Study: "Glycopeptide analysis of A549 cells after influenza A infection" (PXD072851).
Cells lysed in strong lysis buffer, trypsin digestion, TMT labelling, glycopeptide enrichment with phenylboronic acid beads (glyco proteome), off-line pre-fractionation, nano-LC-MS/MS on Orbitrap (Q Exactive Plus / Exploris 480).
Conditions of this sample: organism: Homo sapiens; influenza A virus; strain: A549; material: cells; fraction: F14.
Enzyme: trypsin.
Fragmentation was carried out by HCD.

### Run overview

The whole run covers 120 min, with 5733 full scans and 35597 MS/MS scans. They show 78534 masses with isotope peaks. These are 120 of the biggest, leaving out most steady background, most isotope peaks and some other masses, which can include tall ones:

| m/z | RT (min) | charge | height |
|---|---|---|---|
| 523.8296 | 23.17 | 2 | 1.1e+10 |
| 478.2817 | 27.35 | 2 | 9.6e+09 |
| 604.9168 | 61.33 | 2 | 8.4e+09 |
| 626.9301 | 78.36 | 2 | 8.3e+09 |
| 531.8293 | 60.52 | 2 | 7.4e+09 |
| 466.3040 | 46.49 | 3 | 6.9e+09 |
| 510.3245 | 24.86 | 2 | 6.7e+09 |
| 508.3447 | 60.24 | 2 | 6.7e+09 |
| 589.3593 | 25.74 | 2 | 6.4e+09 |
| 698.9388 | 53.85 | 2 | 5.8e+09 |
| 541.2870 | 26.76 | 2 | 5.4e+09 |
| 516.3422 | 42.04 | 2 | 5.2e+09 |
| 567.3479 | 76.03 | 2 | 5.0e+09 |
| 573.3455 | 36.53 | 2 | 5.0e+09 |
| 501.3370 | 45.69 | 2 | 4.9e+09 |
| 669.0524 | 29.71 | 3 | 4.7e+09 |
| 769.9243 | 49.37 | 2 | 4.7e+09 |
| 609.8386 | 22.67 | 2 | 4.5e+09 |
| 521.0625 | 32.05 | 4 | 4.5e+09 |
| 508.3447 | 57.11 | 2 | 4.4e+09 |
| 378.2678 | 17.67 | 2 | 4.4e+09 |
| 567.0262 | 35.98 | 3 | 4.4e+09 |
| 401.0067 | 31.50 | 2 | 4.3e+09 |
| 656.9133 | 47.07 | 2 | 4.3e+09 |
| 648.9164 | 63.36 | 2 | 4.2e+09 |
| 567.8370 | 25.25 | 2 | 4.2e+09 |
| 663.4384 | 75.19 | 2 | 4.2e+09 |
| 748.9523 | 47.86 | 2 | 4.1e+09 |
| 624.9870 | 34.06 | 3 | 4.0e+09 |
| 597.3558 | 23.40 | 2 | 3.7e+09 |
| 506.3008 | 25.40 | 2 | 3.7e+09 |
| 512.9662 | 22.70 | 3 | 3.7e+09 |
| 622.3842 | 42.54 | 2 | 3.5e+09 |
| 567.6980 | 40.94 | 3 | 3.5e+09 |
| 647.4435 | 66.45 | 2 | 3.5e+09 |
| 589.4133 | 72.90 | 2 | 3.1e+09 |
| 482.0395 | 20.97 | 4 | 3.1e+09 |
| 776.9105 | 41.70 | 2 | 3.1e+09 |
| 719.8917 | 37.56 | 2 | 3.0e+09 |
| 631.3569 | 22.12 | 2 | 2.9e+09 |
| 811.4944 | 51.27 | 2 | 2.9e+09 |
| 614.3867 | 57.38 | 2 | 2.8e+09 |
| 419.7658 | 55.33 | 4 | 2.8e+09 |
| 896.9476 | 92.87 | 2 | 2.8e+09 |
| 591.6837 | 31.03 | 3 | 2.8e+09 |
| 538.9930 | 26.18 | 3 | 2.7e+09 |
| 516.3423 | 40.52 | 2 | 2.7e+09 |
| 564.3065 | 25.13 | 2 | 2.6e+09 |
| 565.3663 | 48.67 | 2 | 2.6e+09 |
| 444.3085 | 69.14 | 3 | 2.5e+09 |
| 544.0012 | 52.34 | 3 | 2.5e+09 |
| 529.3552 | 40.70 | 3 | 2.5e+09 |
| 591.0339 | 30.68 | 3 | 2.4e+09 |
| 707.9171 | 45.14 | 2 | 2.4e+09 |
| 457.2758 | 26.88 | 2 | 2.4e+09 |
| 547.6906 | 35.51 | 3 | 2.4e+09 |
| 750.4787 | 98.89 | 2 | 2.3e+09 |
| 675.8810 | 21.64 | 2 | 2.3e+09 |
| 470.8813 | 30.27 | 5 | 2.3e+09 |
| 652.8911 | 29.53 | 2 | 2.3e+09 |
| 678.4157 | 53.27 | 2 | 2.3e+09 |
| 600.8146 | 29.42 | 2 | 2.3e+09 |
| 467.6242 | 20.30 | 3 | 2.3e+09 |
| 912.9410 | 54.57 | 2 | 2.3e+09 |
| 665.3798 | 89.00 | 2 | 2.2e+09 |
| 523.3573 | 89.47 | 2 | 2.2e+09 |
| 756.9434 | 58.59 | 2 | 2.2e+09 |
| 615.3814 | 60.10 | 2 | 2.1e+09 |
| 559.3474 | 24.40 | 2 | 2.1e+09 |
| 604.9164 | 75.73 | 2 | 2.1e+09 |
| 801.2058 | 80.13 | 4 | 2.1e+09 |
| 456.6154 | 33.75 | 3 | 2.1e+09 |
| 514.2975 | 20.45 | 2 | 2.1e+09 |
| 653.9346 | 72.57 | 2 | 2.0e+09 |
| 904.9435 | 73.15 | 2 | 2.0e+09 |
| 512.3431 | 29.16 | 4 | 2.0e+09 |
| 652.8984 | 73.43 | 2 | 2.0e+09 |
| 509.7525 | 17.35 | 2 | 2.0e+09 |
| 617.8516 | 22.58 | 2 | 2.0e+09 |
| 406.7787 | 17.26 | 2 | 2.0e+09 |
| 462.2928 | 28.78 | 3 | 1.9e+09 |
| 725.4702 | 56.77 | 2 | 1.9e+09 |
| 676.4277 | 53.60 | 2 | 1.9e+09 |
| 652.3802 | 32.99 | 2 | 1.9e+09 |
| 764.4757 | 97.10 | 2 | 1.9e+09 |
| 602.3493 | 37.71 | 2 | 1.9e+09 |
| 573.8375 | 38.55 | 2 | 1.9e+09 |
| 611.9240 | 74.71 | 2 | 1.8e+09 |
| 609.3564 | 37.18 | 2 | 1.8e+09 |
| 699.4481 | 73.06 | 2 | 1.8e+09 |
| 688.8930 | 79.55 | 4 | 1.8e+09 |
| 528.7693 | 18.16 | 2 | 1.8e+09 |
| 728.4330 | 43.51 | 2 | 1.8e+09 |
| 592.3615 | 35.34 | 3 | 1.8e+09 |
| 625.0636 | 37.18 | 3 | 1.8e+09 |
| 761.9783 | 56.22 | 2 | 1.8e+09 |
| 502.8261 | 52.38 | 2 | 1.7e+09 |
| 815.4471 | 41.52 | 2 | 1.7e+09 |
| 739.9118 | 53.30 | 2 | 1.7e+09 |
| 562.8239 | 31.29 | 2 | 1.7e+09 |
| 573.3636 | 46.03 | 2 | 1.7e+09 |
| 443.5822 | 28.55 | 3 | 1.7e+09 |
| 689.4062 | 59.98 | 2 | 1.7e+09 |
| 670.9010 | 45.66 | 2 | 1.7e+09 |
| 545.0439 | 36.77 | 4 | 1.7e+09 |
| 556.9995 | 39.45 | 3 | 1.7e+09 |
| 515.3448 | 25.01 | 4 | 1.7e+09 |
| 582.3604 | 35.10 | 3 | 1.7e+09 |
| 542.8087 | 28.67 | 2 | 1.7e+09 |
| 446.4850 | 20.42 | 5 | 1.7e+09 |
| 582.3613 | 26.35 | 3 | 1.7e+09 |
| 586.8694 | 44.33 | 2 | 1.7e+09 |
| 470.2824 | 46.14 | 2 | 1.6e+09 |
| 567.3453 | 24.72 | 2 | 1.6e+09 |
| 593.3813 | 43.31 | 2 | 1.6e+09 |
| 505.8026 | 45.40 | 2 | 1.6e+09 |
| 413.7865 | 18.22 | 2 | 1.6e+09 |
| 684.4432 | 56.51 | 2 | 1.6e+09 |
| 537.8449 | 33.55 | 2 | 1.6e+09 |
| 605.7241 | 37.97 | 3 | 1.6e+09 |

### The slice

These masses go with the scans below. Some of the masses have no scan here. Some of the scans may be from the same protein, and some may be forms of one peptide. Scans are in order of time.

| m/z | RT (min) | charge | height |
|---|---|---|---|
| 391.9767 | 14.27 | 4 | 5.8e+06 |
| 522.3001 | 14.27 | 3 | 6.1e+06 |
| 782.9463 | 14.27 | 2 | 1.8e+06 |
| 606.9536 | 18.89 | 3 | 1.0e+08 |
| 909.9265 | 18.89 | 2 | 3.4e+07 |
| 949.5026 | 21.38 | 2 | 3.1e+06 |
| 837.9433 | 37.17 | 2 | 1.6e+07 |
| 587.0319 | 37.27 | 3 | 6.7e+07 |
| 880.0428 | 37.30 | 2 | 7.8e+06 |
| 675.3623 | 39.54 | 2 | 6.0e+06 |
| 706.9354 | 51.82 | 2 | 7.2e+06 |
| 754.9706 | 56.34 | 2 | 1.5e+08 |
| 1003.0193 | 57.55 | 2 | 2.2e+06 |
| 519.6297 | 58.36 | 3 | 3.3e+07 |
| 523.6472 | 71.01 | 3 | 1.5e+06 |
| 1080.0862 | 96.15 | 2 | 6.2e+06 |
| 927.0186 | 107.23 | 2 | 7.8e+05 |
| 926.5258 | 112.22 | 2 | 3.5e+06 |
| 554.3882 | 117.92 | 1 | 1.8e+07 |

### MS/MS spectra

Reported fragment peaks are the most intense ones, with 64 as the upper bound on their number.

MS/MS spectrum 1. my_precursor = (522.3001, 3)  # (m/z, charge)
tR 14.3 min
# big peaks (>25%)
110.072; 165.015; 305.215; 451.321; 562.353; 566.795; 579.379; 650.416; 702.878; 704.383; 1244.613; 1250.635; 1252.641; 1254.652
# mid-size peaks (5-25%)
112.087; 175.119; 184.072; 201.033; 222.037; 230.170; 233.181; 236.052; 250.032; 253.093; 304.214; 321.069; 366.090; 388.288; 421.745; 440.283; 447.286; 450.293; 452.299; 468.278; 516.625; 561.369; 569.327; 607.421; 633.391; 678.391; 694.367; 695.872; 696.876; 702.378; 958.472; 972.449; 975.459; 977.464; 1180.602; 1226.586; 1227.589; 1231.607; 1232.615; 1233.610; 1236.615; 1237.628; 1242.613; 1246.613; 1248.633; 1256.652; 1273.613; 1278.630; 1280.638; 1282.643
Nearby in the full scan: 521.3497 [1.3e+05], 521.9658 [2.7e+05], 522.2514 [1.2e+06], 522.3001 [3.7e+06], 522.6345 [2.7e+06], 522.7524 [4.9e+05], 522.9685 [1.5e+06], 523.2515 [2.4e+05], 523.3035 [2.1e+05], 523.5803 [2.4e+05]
Peak annotations:
110.072,Imm-H
112.087,Imm-R-NH3
304.214,y2++
305.215,cleaved tag
421.745,y4-NH3++
440.283,a1
451.321,y1
468.278,b1
516.625,precursor-NH3+++
569.327,b2
607.421,y2
678.391,a3
958.472,b5
Interpretation: [+304.2071]-YTHHDRK[+304.2071]
Probability correct: 85%

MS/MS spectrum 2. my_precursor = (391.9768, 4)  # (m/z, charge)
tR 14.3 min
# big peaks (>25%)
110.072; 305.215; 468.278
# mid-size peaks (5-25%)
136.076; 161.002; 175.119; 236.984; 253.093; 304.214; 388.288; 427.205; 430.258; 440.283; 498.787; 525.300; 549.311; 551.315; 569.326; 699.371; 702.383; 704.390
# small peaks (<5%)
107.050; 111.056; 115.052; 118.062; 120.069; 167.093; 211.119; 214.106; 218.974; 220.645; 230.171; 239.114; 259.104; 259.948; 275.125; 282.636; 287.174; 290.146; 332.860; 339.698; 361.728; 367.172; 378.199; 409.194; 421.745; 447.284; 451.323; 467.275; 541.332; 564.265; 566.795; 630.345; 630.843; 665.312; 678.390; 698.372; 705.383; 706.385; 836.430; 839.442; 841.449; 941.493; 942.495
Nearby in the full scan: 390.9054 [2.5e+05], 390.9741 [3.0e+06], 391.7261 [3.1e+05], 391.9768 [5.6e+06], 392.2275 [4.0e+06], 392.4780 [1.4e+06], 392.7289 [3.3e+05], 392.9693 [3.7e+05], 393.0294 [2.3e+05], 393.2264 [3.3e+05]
The same neutral mass as scan 1, in a different charge state and at about the same time. The peaks in common include that scan's b1, b2, y1 and y2++.
Peak annotations:
110.072,Imm-H
136.076,Imm-Y
211.119,int. TH-CO
239.114,int. TH
253.093,int. HD
275.125,int. HH
287.174,y4+++
304.214,y2++
305.215,cleaved tag
332.860,y5+++
361.728,y3++
409.194,int. HDR
421.745,y4-NH3++
430.258,y4++
440.283,a1
451.323,y1
468.278,b1
498.787,y5++
541.332,a2
549.311,y6++
551.315,b2-H2O
569.326,b2
678.390,a3
706.385,b3
Interpretation: [+304.2071]-YTHHDRK[+304.2071]
Probability correct: 99%

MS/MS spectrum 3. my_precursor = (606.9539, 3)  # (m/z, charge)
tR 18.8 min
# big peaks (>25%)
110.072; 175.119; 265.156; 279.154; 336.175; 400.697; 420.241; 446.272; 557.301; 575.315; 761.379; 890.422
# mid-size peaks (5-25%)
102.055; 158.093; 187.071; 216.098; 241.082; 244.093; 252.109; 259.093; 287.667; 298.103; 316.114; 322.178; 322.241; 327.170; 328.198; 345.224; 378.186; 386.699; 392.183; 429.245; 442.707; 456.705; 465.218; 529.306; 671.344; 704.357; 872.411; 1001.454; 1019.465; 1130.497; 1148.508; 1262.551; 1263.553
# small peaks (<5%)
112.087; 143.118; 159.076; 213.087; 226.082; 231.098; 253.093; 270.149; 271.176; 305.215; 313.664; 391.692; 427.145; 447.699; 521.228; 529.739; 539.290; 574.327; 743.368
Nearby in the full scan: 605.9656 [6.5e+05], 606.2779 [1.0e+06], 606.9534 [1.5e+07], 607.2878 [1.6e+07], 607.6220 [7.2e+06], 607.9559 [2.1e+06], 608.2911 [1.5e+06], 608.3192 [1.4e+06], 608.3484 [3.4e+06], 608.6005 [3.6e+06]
Peak annotations:
102.055,Imm-E
110.072,Imm-H
112.087,Imm-R-NH3
158.093,y1-NH3
159.076,int. TG
175.119,y1
187.071,int. EG
213.087,int. ET-H2O
216.098,int. NE-CO
226.082,int. NE-H2O
231.098,int. ET
241.082,int. EE-H2O
244.093,int. NE
252.109,int. HN
259.093,int. EE
270.149,b2-H2O++
271.176,y2-NH3
279.154,b2++
298.103,int. EEG-H2O
305.215,cleaved tag
316.114,int. EEG
327.170,b3-H2O++
328.198,y3-NH3
336.175,b3++
345.224,y3
391.692,b4-H2O++
392.183,b4-NH3++
400.697,b4++
420.241,b1
429.245,y4-NH3
446.272,y4
456.705,b5-NH3++
465.218,b5++
521.228,b6-NH3++
529.306,a2
529.739,b6++
539.290,b2-H2O
557.301,b2
575.315,y5
671.344,b3
704.357,y6
743.368,y7-H2O
761.379,y7
872.411,y8-H2O
890.422,y8
1001.454,y9-H2O
1019.465,y9
1130.497,y10-H2O
1148.508,y10
1262.551,y11
1263.553,y11 M+1
Interpretation: [+304.2071]-DHNEEEGEETGLR
Probability correct: 99%

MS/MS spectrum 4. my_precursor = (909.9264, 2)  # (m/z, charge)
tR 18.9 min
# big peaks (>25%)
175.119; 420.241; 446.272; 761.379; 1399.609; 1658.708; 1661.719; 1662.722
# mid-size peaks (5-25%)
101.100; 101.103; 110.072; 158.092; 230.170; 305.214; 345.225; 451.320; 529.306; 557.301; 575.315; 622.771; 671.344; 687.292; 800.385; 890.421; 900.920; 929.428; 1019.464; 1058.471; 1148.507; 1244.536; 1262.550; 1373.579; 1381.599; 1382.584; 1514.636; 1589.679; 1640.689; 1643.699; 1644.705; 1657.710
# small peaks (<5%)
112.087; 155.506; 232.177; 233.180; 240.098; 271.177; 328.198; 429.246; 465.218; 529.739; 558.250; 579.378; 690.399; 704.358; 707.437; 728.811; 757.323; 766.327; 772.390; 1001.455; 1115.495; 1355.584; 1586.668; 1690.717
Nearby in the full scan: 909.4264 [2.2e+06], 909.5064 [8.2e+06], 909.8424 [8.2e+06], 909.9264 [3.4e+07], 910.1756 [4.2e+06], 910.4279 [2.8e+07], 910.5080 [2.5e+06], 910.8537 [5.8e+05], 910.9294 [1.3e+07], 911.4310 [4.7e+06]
The same neutral mass as scan 3, at another charge and at about the same time. Recurring here: scan 3's y4, y5, y6, y7, y8, y9, y10 and y11.
Peak annotations:
110.072,Imm-H
112.087,Imm-R-NH3
158.092,y1-NH3
175.119,y1
271.177,y2-NH3
305.214,cleaved tag
328.198,y3-NH3
345.225,y3
420.241,b1
429.246,y4-NH3
446.272,y4
529.306,a2
529.739,b6++
557.301,b2
558.250,b7++
575.315,y5
622.771,b8++
671.344,b3
687.292,b9++
704.358,y6
728.811,b10-H2O++
757.323,b11-H2O++
761.379,y7
766.327,b11++
772.390,a4
800.385,b4
890.421,y8
900.920,precursor-H2O++
929.428,b5
1001.455,y9-H2O
1019.464,y9
1058.471,b6
1115.495,b7
1148.507,y10
1244.536,b8
1262.550,y11
1373.579,b9
1381.599,y12-H2O
1382.584,y12-NH3
1399.609,y12
Interpretation: [+304.2071]-DHNEEEGEETGLR
Probability correct: 99%

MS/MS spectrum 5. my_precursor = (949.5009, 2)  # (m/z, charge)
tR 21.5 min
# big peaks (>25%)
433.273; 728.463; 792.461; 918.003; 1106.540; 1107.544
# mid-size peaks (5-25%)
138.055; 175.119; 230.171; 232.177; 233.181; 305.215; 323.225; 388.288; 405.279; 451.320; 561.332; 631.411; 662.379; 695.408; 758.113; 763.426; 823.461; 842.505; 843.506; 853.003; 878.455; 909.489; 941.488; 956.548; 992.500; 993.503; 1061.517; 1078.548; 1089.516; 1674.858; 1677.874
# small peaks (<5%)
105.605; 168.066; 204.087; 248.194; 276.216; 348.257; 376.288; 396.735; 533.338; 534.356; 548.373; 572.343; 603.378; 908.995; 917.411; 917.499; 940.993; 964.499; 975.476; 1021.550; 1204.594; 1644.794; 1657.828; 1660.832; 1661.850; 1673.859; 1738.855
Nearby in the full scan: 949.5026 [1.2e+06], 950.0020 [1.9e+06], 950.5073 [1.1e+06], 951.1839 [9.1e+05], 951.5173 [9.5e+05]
Peak annotations:
305.215,cleaved tag
405.279,a1
433.273,b1
451.320,y1
533.338,a2
534.356,y2-CH4SO
561.332,b2
631.411,y3-CH4SO
662.379,b3
695.408,y3
728.463,y4-CH4SO
763.426,b4
792.461,y4
842.505,y5-CH4SO
843.506,y5-CH4SO M+1
878.455,b5
917.499,precursor-CH4SO++
940.993,precursor-NH3++
941.488,precursor-NH3++ M+1
956.548,y6-CH4SO
964.499,a6
975.476,b6-NH3
992.500,b6
993.503,b6 M+1
1078.548,a7
1089.516,b7-NH3
1106.540,b7
1107.544,b7 M+1
Interpretation: [+304.2071]-QQTTDNNPPM[+15.9949]K[+304.2071]
Probability correct: 99%

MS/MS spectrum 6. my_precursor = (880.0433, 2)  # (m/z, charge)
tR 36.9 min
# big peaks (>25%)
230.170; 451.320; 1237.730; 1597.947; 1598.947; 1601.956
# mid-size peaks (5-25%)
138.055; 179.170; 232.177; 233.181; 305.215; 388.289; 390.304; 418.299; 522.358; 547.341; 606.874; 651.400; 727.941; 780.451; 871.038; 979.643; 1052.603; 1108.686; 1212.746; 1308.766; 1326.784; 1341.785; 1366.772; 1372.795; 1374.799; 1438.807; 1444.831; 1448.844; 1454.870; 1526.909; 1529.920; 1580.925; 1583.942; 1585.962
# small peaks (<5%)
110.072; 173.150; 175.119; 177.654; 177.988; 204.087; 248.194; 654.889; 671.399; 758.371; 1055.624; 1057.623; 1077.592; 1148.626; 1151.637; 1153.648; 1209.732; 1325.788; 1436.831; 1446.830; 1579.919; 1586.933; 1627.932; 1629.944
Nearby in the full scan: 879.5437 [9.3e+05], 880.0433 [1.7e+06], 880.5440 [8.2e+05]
Peak annotations:
305.215,cleaved tag
390.304,a1
418.299,b1
451.320,y1
522.358,y2
547.341,b2
606.874,y5++
651.400,y3
654.889,b6++
671.399,y6++
871.038,precursor-H2O++
979.643,b3
1108.686,b4
1209.732,a5
1212.746,y5
1237.730,b5
1308.766,b6
1341.785,y6
Interpretation: [+304.2071]-LEK[+304.2071]EEAK[+304.2071]
Probability correct: 99%

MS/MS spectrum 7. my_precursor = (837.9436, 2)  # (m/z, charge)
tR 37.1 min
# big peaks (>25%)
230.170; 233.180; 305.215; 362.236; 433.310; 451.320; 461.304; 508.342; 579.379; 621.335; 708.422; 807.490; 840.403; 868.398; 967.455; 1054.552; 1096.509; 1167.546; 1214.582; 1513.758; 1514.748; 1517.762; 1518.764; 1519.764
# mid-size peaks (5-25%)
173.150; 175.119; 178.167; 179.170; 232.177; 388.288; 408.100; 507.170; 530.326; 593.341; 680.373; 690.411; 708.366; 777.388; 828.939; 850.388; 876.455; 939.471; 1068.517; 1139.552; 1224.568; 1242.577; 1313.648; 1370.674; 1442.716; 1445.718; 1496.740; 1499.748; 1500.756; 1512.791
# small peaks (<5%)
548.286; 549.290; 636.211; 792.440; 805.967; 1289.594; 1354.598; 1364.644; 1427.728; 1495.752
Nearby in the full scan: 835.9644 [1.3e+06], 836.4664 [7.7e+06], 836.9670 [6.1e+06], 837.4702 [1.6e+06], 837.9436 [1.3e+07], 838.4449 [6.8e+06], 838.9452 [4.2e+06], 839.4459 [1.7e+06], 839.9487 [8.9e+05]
Peak annotations:
305.215,cleaved tag
362.236,b1
408.100,int. C[+57.0215]SC[+57.0215]
433.310,a2
451.320,y1
461.304,b2
507.170,int. VC[+57.0215]SC[+57.0215]
508.342,y2
579.379,y3
593.341,a3
621.335,b3
680.373,a4
690.411,y4-H2O
708.366,b4
708.422,y4
807.490,y5
828.939,precursor-H2O++
840.403,a5
850.388,b5-H2O
868.398,b5
1054.552,y7
1068.517,a7
1096.509,b7
1139.552,a8
1167.546,b8
1214.582,y8
1224.568,b9
1313.648,y9
Interpretation: [+304.2071]-GVC[+57.0215]SC[+57.0215]VEAGK[+304.2071]
Probability correct: 99%

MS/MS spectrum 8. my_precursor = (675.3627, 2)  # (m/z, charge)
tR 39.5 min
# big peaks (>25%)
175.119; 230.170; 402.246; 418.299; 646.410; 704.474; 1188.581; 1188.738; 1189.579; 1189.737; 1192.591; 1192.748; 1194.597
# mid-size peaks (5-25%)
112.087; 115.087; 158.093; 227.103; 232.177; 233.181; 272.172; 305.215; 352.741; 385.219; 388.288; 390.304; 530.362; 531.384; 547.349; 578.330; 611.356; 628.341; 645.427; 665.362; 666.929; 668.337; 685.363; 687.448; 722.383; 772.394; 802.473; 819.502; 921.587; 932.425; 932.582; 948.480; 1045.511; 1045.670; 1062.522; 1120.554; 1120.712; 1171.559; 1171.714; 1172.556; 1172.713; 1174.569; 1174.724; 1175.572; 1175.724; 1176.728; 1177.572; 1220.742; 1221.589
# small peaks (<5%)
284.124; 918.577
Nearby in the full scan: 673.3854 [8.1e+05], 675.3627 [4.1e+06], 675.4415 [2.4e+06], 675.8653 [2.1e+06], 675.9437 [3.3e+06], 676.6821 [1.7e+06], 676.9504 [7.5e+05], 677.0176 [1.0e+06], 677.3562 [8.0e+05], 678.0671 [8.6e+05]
Peak annotations:
112.087,Imm-R-NH3
158.093,y1-NH3
175.119,y1
284.124,int. GPE
305.215,cleaved tag
385.219,y4-NH3
390.304,a1
402.246,y4
418.299,b1
578.330,b2
628.341,y6
665.362,b3
668.337,y7-NH3
685.363,y7
722.383,b4
772.394,y8
932.425,y9
948.480,b6
1062.522,b8
Interpretation: [+304.2071]-LC[+57.0215]SGPEGGLR
Probability correct: 99%

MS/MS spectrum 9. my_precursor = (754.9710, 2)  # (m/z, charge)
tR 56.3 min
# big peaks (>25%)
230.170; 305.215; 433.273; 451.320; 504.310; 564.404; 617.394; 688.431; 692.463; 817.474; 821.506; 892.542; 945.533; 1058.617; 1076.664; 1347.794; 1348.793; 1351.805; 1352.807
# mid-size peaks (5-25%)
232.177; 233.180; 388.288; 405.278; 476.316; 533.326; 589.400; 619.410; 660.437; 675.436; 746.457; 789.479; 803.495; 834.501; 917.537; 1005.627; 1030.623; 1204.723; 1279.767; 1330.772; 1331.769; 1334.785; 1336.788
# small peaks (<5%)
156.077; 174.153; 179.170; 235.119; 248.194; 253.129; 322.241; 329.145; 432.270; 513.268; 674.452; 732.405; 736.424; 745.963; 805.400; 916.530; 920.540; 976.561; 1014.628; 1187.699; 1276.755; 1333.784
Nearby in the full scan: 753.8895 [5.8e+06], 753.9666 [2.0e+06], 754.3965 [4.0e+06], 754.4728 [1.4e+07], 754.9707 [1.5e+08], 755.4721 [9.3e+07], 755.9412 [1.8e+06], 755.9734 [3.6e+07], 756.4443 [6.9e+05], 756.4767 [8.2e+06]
Peak annotations:
305.215,cleaved tag
329.145,int. AEQ
405.278,a1
433.273,b1
451.320,y1
476.316,a2
504.310,b2
564.404,y2
589.400,a3
617.394,b3
660.437,a4
674.452,y3-H2O
675.436,y3-NH3
688.431,b4
692.463,y3
745.963,precursor-H2O++
746.457,precursor-NH3++
789.479,a5
803.495,y4-H2O
817.474,b5
821.506,y4
892.542,y5
917.537,a6
945.533,b6
1005.627,y6
1030.623,a7
1058.617,b7
1076.664,y7
Interpretation: [+304.2071]-QALAEQLK[+304.2071]
Probability correct: 99%

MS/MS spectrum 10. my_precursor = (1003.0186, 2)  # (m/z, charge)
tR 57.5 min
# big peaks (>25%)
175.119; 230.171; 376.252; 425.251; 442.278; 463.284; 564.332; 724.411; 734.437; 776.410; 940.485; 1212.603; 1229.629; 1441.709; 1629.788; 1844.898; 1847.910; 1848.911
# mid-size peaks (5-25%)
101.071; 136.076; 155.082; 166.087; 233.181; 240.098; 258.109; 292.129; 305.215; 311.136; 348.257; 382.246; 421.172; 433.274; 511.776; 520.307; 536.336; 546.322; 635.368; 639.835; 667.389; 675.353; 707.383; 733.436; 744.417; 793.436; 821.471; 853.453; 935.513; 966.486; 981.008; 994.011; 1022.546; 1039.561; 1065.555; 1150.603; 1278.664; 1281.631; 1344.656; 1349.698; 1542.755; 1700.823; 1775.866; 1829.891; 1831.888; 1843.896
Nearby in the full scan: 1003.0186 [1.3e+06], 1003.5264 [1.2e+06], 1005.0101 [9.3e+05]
Peak annotations:
101.071,Imm-Q
155.082,int. GP
175.119,y1
305.215,cleaved tag
348.257,a1
376.252,b1
425.251,y4-NH3
442.278,y4
463.284,b2
536.336,a3
546.322,b3-H2O
564.332,b3
667.389,y6
707.383,y7-NH3
724.411,y7
776.410,b5
853.453,y8
940.485,y9
966.486,b6
994.011,precursor-H2O++
1039.561,y10
1065.555,b7
1212.603,y11-NH3
1229.629,y11
1281.631,b9
1344.656,y12
1441.709,y13
1542.755,y14
1629.788,y15
1700.823,b14-NH3
Interpretation: [+304.2071]-ASTPDW[+3.9949]VSEGPQPGLR
Probability correct: 90%

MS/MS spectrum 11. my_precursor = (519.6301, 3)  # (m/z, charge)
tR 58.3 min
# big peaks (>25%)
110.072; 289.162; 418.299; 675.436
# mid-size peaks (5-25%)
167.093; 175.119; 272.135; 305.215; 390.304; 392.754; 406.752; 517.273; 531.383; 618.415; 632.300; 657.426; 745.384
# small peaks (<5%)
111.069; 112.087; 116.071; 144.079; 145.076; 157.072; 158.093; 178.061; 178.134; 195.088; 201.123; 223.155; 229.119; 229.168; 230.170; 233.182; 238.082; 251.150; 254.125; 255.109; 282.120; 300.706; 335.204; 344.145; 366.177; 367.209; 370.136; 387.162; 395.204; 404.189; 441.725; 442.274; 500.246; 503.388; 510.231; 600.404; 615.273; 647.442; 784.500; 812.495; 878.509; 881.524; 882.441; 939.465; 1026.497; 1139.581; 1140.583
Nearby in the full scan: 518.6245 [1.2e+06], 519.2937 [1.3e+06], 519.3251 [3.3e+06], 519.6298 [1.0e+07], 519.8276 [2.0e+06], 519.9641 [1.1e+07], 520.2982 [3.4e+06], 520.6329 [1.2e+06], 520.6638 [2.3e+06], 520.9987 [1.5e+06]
Peak annotations:
110.072,Imm-H
112.087,Imm-R-NH3
158.093,y1-NH3
167.093,int. GH-CO
175.119,y1
195.088,int. GH
201.123,int. IS
223.155,int. HI-CO
229.119,int. ID
251.150,int. HI
272.135,y2-NH3
282.120,int. SGH
289.162,y2
305.215,cleaved tag
344.145,int. DLD
366.177,int. HID
387.162,y3-NH3
390.304,a1
395.204,int. ISGH
404.189,y3
406.752,b5++
418.299,b1
441.725,y7++
500.246,y4-NH3
503.388,a2
517.273,y4
531.383,b2
600.404,b3-H2O
615.273,y5-NH3
618.415,b3
632.300,y5
647.442,a4
657.426,b4-H2O
675.436,b4
745.384,y6
784.500,a5
812.495,b5
882.441,y7
939.465,y8
1026.497,y9
1139.581,y10
1140.583,y10 M+1
Interpretation: [+304.2071]-IISGHIDLDNR
Probability correct: 99%

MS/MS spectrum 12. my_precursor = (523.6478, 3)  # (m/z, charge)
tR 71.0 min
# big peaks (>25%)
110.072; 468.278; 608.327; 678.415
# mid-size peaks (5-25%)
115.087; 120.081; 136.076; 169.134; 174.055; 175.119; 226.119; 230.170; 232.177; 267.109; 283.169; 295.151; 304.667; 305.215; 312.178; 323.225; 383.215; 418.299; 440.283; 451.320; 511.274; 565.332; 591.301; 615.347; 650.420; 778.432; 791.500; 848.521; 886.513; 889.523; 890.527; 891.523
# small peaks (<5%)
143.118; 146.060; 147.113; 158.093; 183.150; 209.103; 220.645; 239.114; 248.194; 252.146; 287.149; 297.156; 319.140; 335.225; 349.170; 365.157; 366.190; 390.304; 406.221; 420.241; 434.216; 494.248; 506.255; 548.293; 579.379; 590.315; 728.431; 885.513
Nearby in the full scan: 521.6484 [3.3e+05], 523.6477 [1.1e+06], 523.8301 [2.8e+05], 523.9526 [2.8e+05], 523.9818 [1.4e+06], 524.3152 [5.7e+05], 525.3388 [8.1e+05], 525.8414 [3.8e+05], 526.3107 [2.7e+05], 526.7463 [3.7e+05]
Peak annotations:
110.072,Imm-H
136.076,Imm-Y
158.093,y1-NH3
175.119,y1
209.103,int. AH
226.119,int. PQ
295.151,y2-NH3
297.156,int. PQA
304.667,y5++
305.215,cleaved tag
312.178,y2
366.190,y3-NH3
383.215,y3
434.216,int. PQAH
440.283,a1
468.278,b1
494.248,y4-NH3
511.274,y4
565.332,b2
591.301,y5-NH3
608.327,y5
650.420,a3
678.415,b3
778.432,y7
791.500,b4
848.521,b5
891.523,y8
Interpretation: [+304.2071]-YPILGIPQAHR
Probability correct: 99%

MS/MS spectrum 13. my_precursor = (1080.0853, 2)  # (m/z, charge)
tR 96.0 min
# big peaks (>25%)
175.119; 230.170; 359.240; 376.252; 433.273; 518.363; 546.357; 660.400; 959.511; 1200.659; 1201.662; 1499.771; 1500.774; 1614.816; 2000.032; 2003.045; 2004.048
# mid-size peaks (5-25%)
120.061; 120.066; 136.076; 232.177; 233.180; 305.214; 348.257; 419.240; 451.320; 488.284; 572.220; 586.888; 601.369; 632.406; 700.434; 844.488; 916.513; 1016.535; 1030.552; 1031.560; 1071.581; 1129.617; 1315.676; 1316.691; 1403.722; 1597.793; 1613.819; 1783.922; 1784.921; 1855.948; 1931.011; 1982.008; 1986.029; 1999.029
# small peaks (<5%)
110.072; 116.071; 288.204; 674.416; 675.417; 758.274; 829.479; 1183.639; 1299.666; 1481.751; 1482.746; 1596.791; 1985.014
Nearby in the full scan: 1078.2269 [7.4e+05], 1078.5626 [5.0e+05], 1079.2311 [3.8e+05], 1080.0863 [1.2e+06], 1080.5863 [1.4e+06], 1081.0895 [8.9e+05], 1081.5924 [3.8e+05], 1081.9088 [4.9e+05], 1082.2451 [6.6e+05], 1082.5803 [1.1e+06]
Peak annotations:
175.119,y1
288.204,y2
305.214,cleaved tag
348.257,a1
359.240,y3
376.252,b1
433.273,b2
488.284,y4
518.363,a3
546.357,b3
601.369,y5
632.406,a4
660.400,b4
700.434,y6
829.479,y7
844.488,b6
916.513,y8
959.511,b7
1016.535,b8
1030.552,y9
1071.581,precursor-NH3++
1129.617,b9
1183.639,y11-NH3
1200.659,y11
1201.662,y11 M+1
1315.676,y12
1481.751,y14-H2O
1482.746,y14-NH3
1499.771,y14
1596.791,y15-NH3
1597.793,y15-NH3 M+1
1613.819,y15
1783.922,y17
Interpretation: [+304.2071]-AGINPSDGINSEVLEAIR
Probability correct: 99%

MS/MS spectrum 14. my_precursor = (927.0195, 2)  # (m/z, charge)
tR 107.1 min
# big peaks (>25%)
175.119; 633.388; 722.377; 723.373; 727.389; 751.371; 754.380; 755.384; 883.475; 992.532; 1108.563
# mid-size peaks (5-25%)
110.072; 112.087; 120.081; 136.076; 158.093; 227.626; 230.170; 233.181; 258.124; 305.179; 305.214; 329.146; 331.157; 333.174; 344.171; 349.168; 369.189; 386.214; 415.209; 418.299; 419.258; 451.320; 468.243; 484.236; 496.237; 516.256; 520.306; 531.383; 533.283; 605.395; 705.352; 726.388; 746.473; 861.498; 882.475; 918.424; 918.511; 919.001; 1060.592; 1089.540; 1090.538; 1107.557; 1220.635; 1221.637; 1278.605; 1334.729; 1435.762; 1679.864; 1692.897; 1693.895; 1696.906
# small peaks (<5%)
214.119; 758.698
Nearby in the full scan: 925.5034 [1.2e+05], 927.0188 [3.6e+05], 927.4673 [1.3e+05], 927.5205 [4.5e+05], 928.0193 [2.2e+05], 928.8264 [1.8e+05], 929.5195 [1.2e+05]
Peak annotations:
112.087,Imm-R-NH3
120.081,Imm-F
158.093,y1-NH3
175.119,y1
305.214,cleaved tag
369.189,y3-NH3
386.214,y3
419.258,b1
516.256,y4-NH3
520.306,b2
533.283,y4
605.395,a3
633.388,b3
746.473,b4
861.498,b5
918.511,b6
992.532,y9
1060.592,b8
1090.538,y10-NH3
1107.557,y10
1108.563,y10 M+1
1220.635,y11
1221.637,y11 M+1
Interpretation: [+304.2071]-NTLLN[+0.9840]GAAIFFPNR
Probability correct: 99%

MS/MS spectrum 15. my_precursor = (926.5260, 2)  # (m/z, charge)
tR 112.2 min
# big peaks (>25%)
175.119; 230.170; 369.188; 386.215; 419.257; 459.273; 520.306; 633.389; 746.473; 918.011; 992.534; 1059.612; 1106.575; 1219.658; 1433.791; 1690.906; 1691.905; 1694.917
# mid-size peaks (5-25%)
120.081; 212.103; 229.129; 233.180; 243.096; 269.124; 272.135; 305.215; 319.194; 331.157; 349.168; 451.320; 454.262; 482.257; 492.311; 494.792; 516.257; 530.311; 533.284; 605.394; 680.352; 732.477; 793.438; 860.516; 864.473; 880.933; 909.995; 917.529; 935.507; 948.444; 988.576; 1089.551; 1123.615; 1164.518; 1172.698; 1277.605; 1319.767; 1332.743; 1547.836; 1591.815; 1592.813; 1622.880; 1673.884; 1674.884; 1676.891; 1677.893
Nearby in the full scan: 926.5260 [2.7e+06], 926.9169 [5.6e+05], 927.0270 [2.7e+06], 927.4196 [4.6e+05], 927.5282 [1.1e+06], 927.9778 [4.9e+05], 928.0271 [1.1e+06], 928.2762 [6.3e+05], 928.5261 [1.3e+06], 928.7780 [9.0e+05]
Relative to scan 14, the neutral mass is about 0.99 Da lighter. The peaks in common include that scan's b1, b2, b3, b4, y1, y3, y4 and y9. Moved by the same mass: that scan's b5 to 860.516, b6 to 917.529, b8 to 1059.612, y10 to 1106.575, y11 to 1219.658.
Peak annotations:
120.081,Imm-F
175.119,y1
212.103,int. PN
272.135,y2-NH3
305.215,cleaved tag
369.188,y3-NH3
386.215,y3
419.257,b1
492.311,a2
516.257,y4-NH3
520.306,b2
533.284,y4
605.394,a3
633.389,b3
680.352,y5
746.473,b4
793.438,y6
860.516,b5
864.473,y7
917.529,b6
918.011,precursor-NH3++
935.507,y8
988.576,b7
992.534,y9
1059.612,b8
1089.551,y10-NH3
1106.575,y10
1172.698,b9
1219.658,y11
1319.767,b10
1332.743,y12
1433.791,y13
Interpretation: [+304.2071]-NTLLNGAAIFFPNR
Probability correct: 99%

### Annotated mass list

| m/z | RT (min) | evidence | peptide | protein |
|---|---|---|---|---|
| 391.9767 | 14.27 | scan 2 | [+304.2071]-YTHHDRK[+304.2071] | DNMT1 |
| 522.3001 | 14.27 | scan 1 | [+304.2071]-YTHHDRK[+304.2071] | DNMT1 |
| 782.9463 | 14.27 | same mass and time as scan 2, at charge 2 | [+304.2071]-YTHHDRK[+304.2071] | DNMT1 |
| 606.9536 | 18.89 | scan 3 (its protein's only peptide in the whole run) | [+304.2071]-DHNEEEGEETGLR | LRRFIP1 (rests on one peptide) |
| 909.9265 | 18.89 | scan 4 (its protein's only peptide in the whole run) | [+304.2071]-DHNEEEGEETGLR | LRRFIP1 (rests on one peptide) |
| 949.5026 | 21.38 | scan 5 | [+304.2071]-QQTTDNNPPM[+15.9949]K[+304.2071] | RMND5A |
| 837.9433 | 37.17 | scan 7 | [+304.2071]-GVC[+57.0215]SC[+57.0215]VEAGK[+304.2071] | DNMT1 |
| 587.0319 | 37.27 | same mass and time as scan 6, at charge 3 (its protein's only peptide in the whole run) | [+304.2071]-LEK[+304.2071]EEAK[+304.2071] | PRKAR1A (rests on one peptide) |
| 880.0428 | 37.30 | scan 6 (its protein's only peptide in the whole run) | [+304.2071]-LEK[+304.2071]EEAK[+304.2071] | PRKAR1A (rests on one peptide) |
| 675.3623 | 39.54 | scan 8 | [+304.2071]-LC[+57.0215]SGPEGGLR | ZZEF1 |
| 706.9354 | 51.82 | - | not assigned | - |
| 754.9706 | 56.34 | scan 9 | [+304.2071]-QALAEQLK[+304.2071] | UFL1 |
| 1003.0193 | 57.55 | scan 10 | [+304.2071]-ASTPDW[+3.9949]VSEGPQPGLR | MISP |
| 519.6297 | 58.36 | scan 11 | [+304.2071]-IISGHIDLDNR | UFL1 |
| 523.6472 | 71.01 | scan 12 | [+304.2071]-YPILGIPQAHR | MISP |
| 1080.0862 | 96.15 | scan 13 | [+304.2071]-AGINPSDGINSEVLEAIR | MISP |
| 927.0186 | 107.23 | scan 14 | [+304.2071]-NTLLN[+0.9840]GAAIFFPNR | ZZEF1 |
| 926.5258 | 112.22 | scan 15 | [+304.2071]-NTLLNGAAIFFPNR | ZZEF1 |
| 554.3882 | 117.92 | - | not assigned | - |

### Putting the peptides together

- Scans 1, 2 and 7: 2 peptides of DNA (cytosine-5)-methyltransferase 1 (DNMT1, P26358). These scans cover residues 1457-1463 and 1474-1483 of its 1616 residues.
- Scans 8, 14 and 15: 2 peptides of Zinc finger ZZ-type and EF-hand domain-containing protein 1 (ZZEF1, O43149). These scans cover residues 858-871 and 1068-1077 of its 2961 residues.
- Scans 9 and 11: 2 peptides of E3 UFM1-protein ligase 1 (UFL1, O94874). These scans cover residues 164-174 and 670-677 of its 794 residues.
- Scans 10, 12 and 13: 3 peptides of Mitotic interactor and substrate of PLK1 (MISP, Q8IVT2). These scans cover residues 7-17, 375-390 and 639-656 of its 679 residues.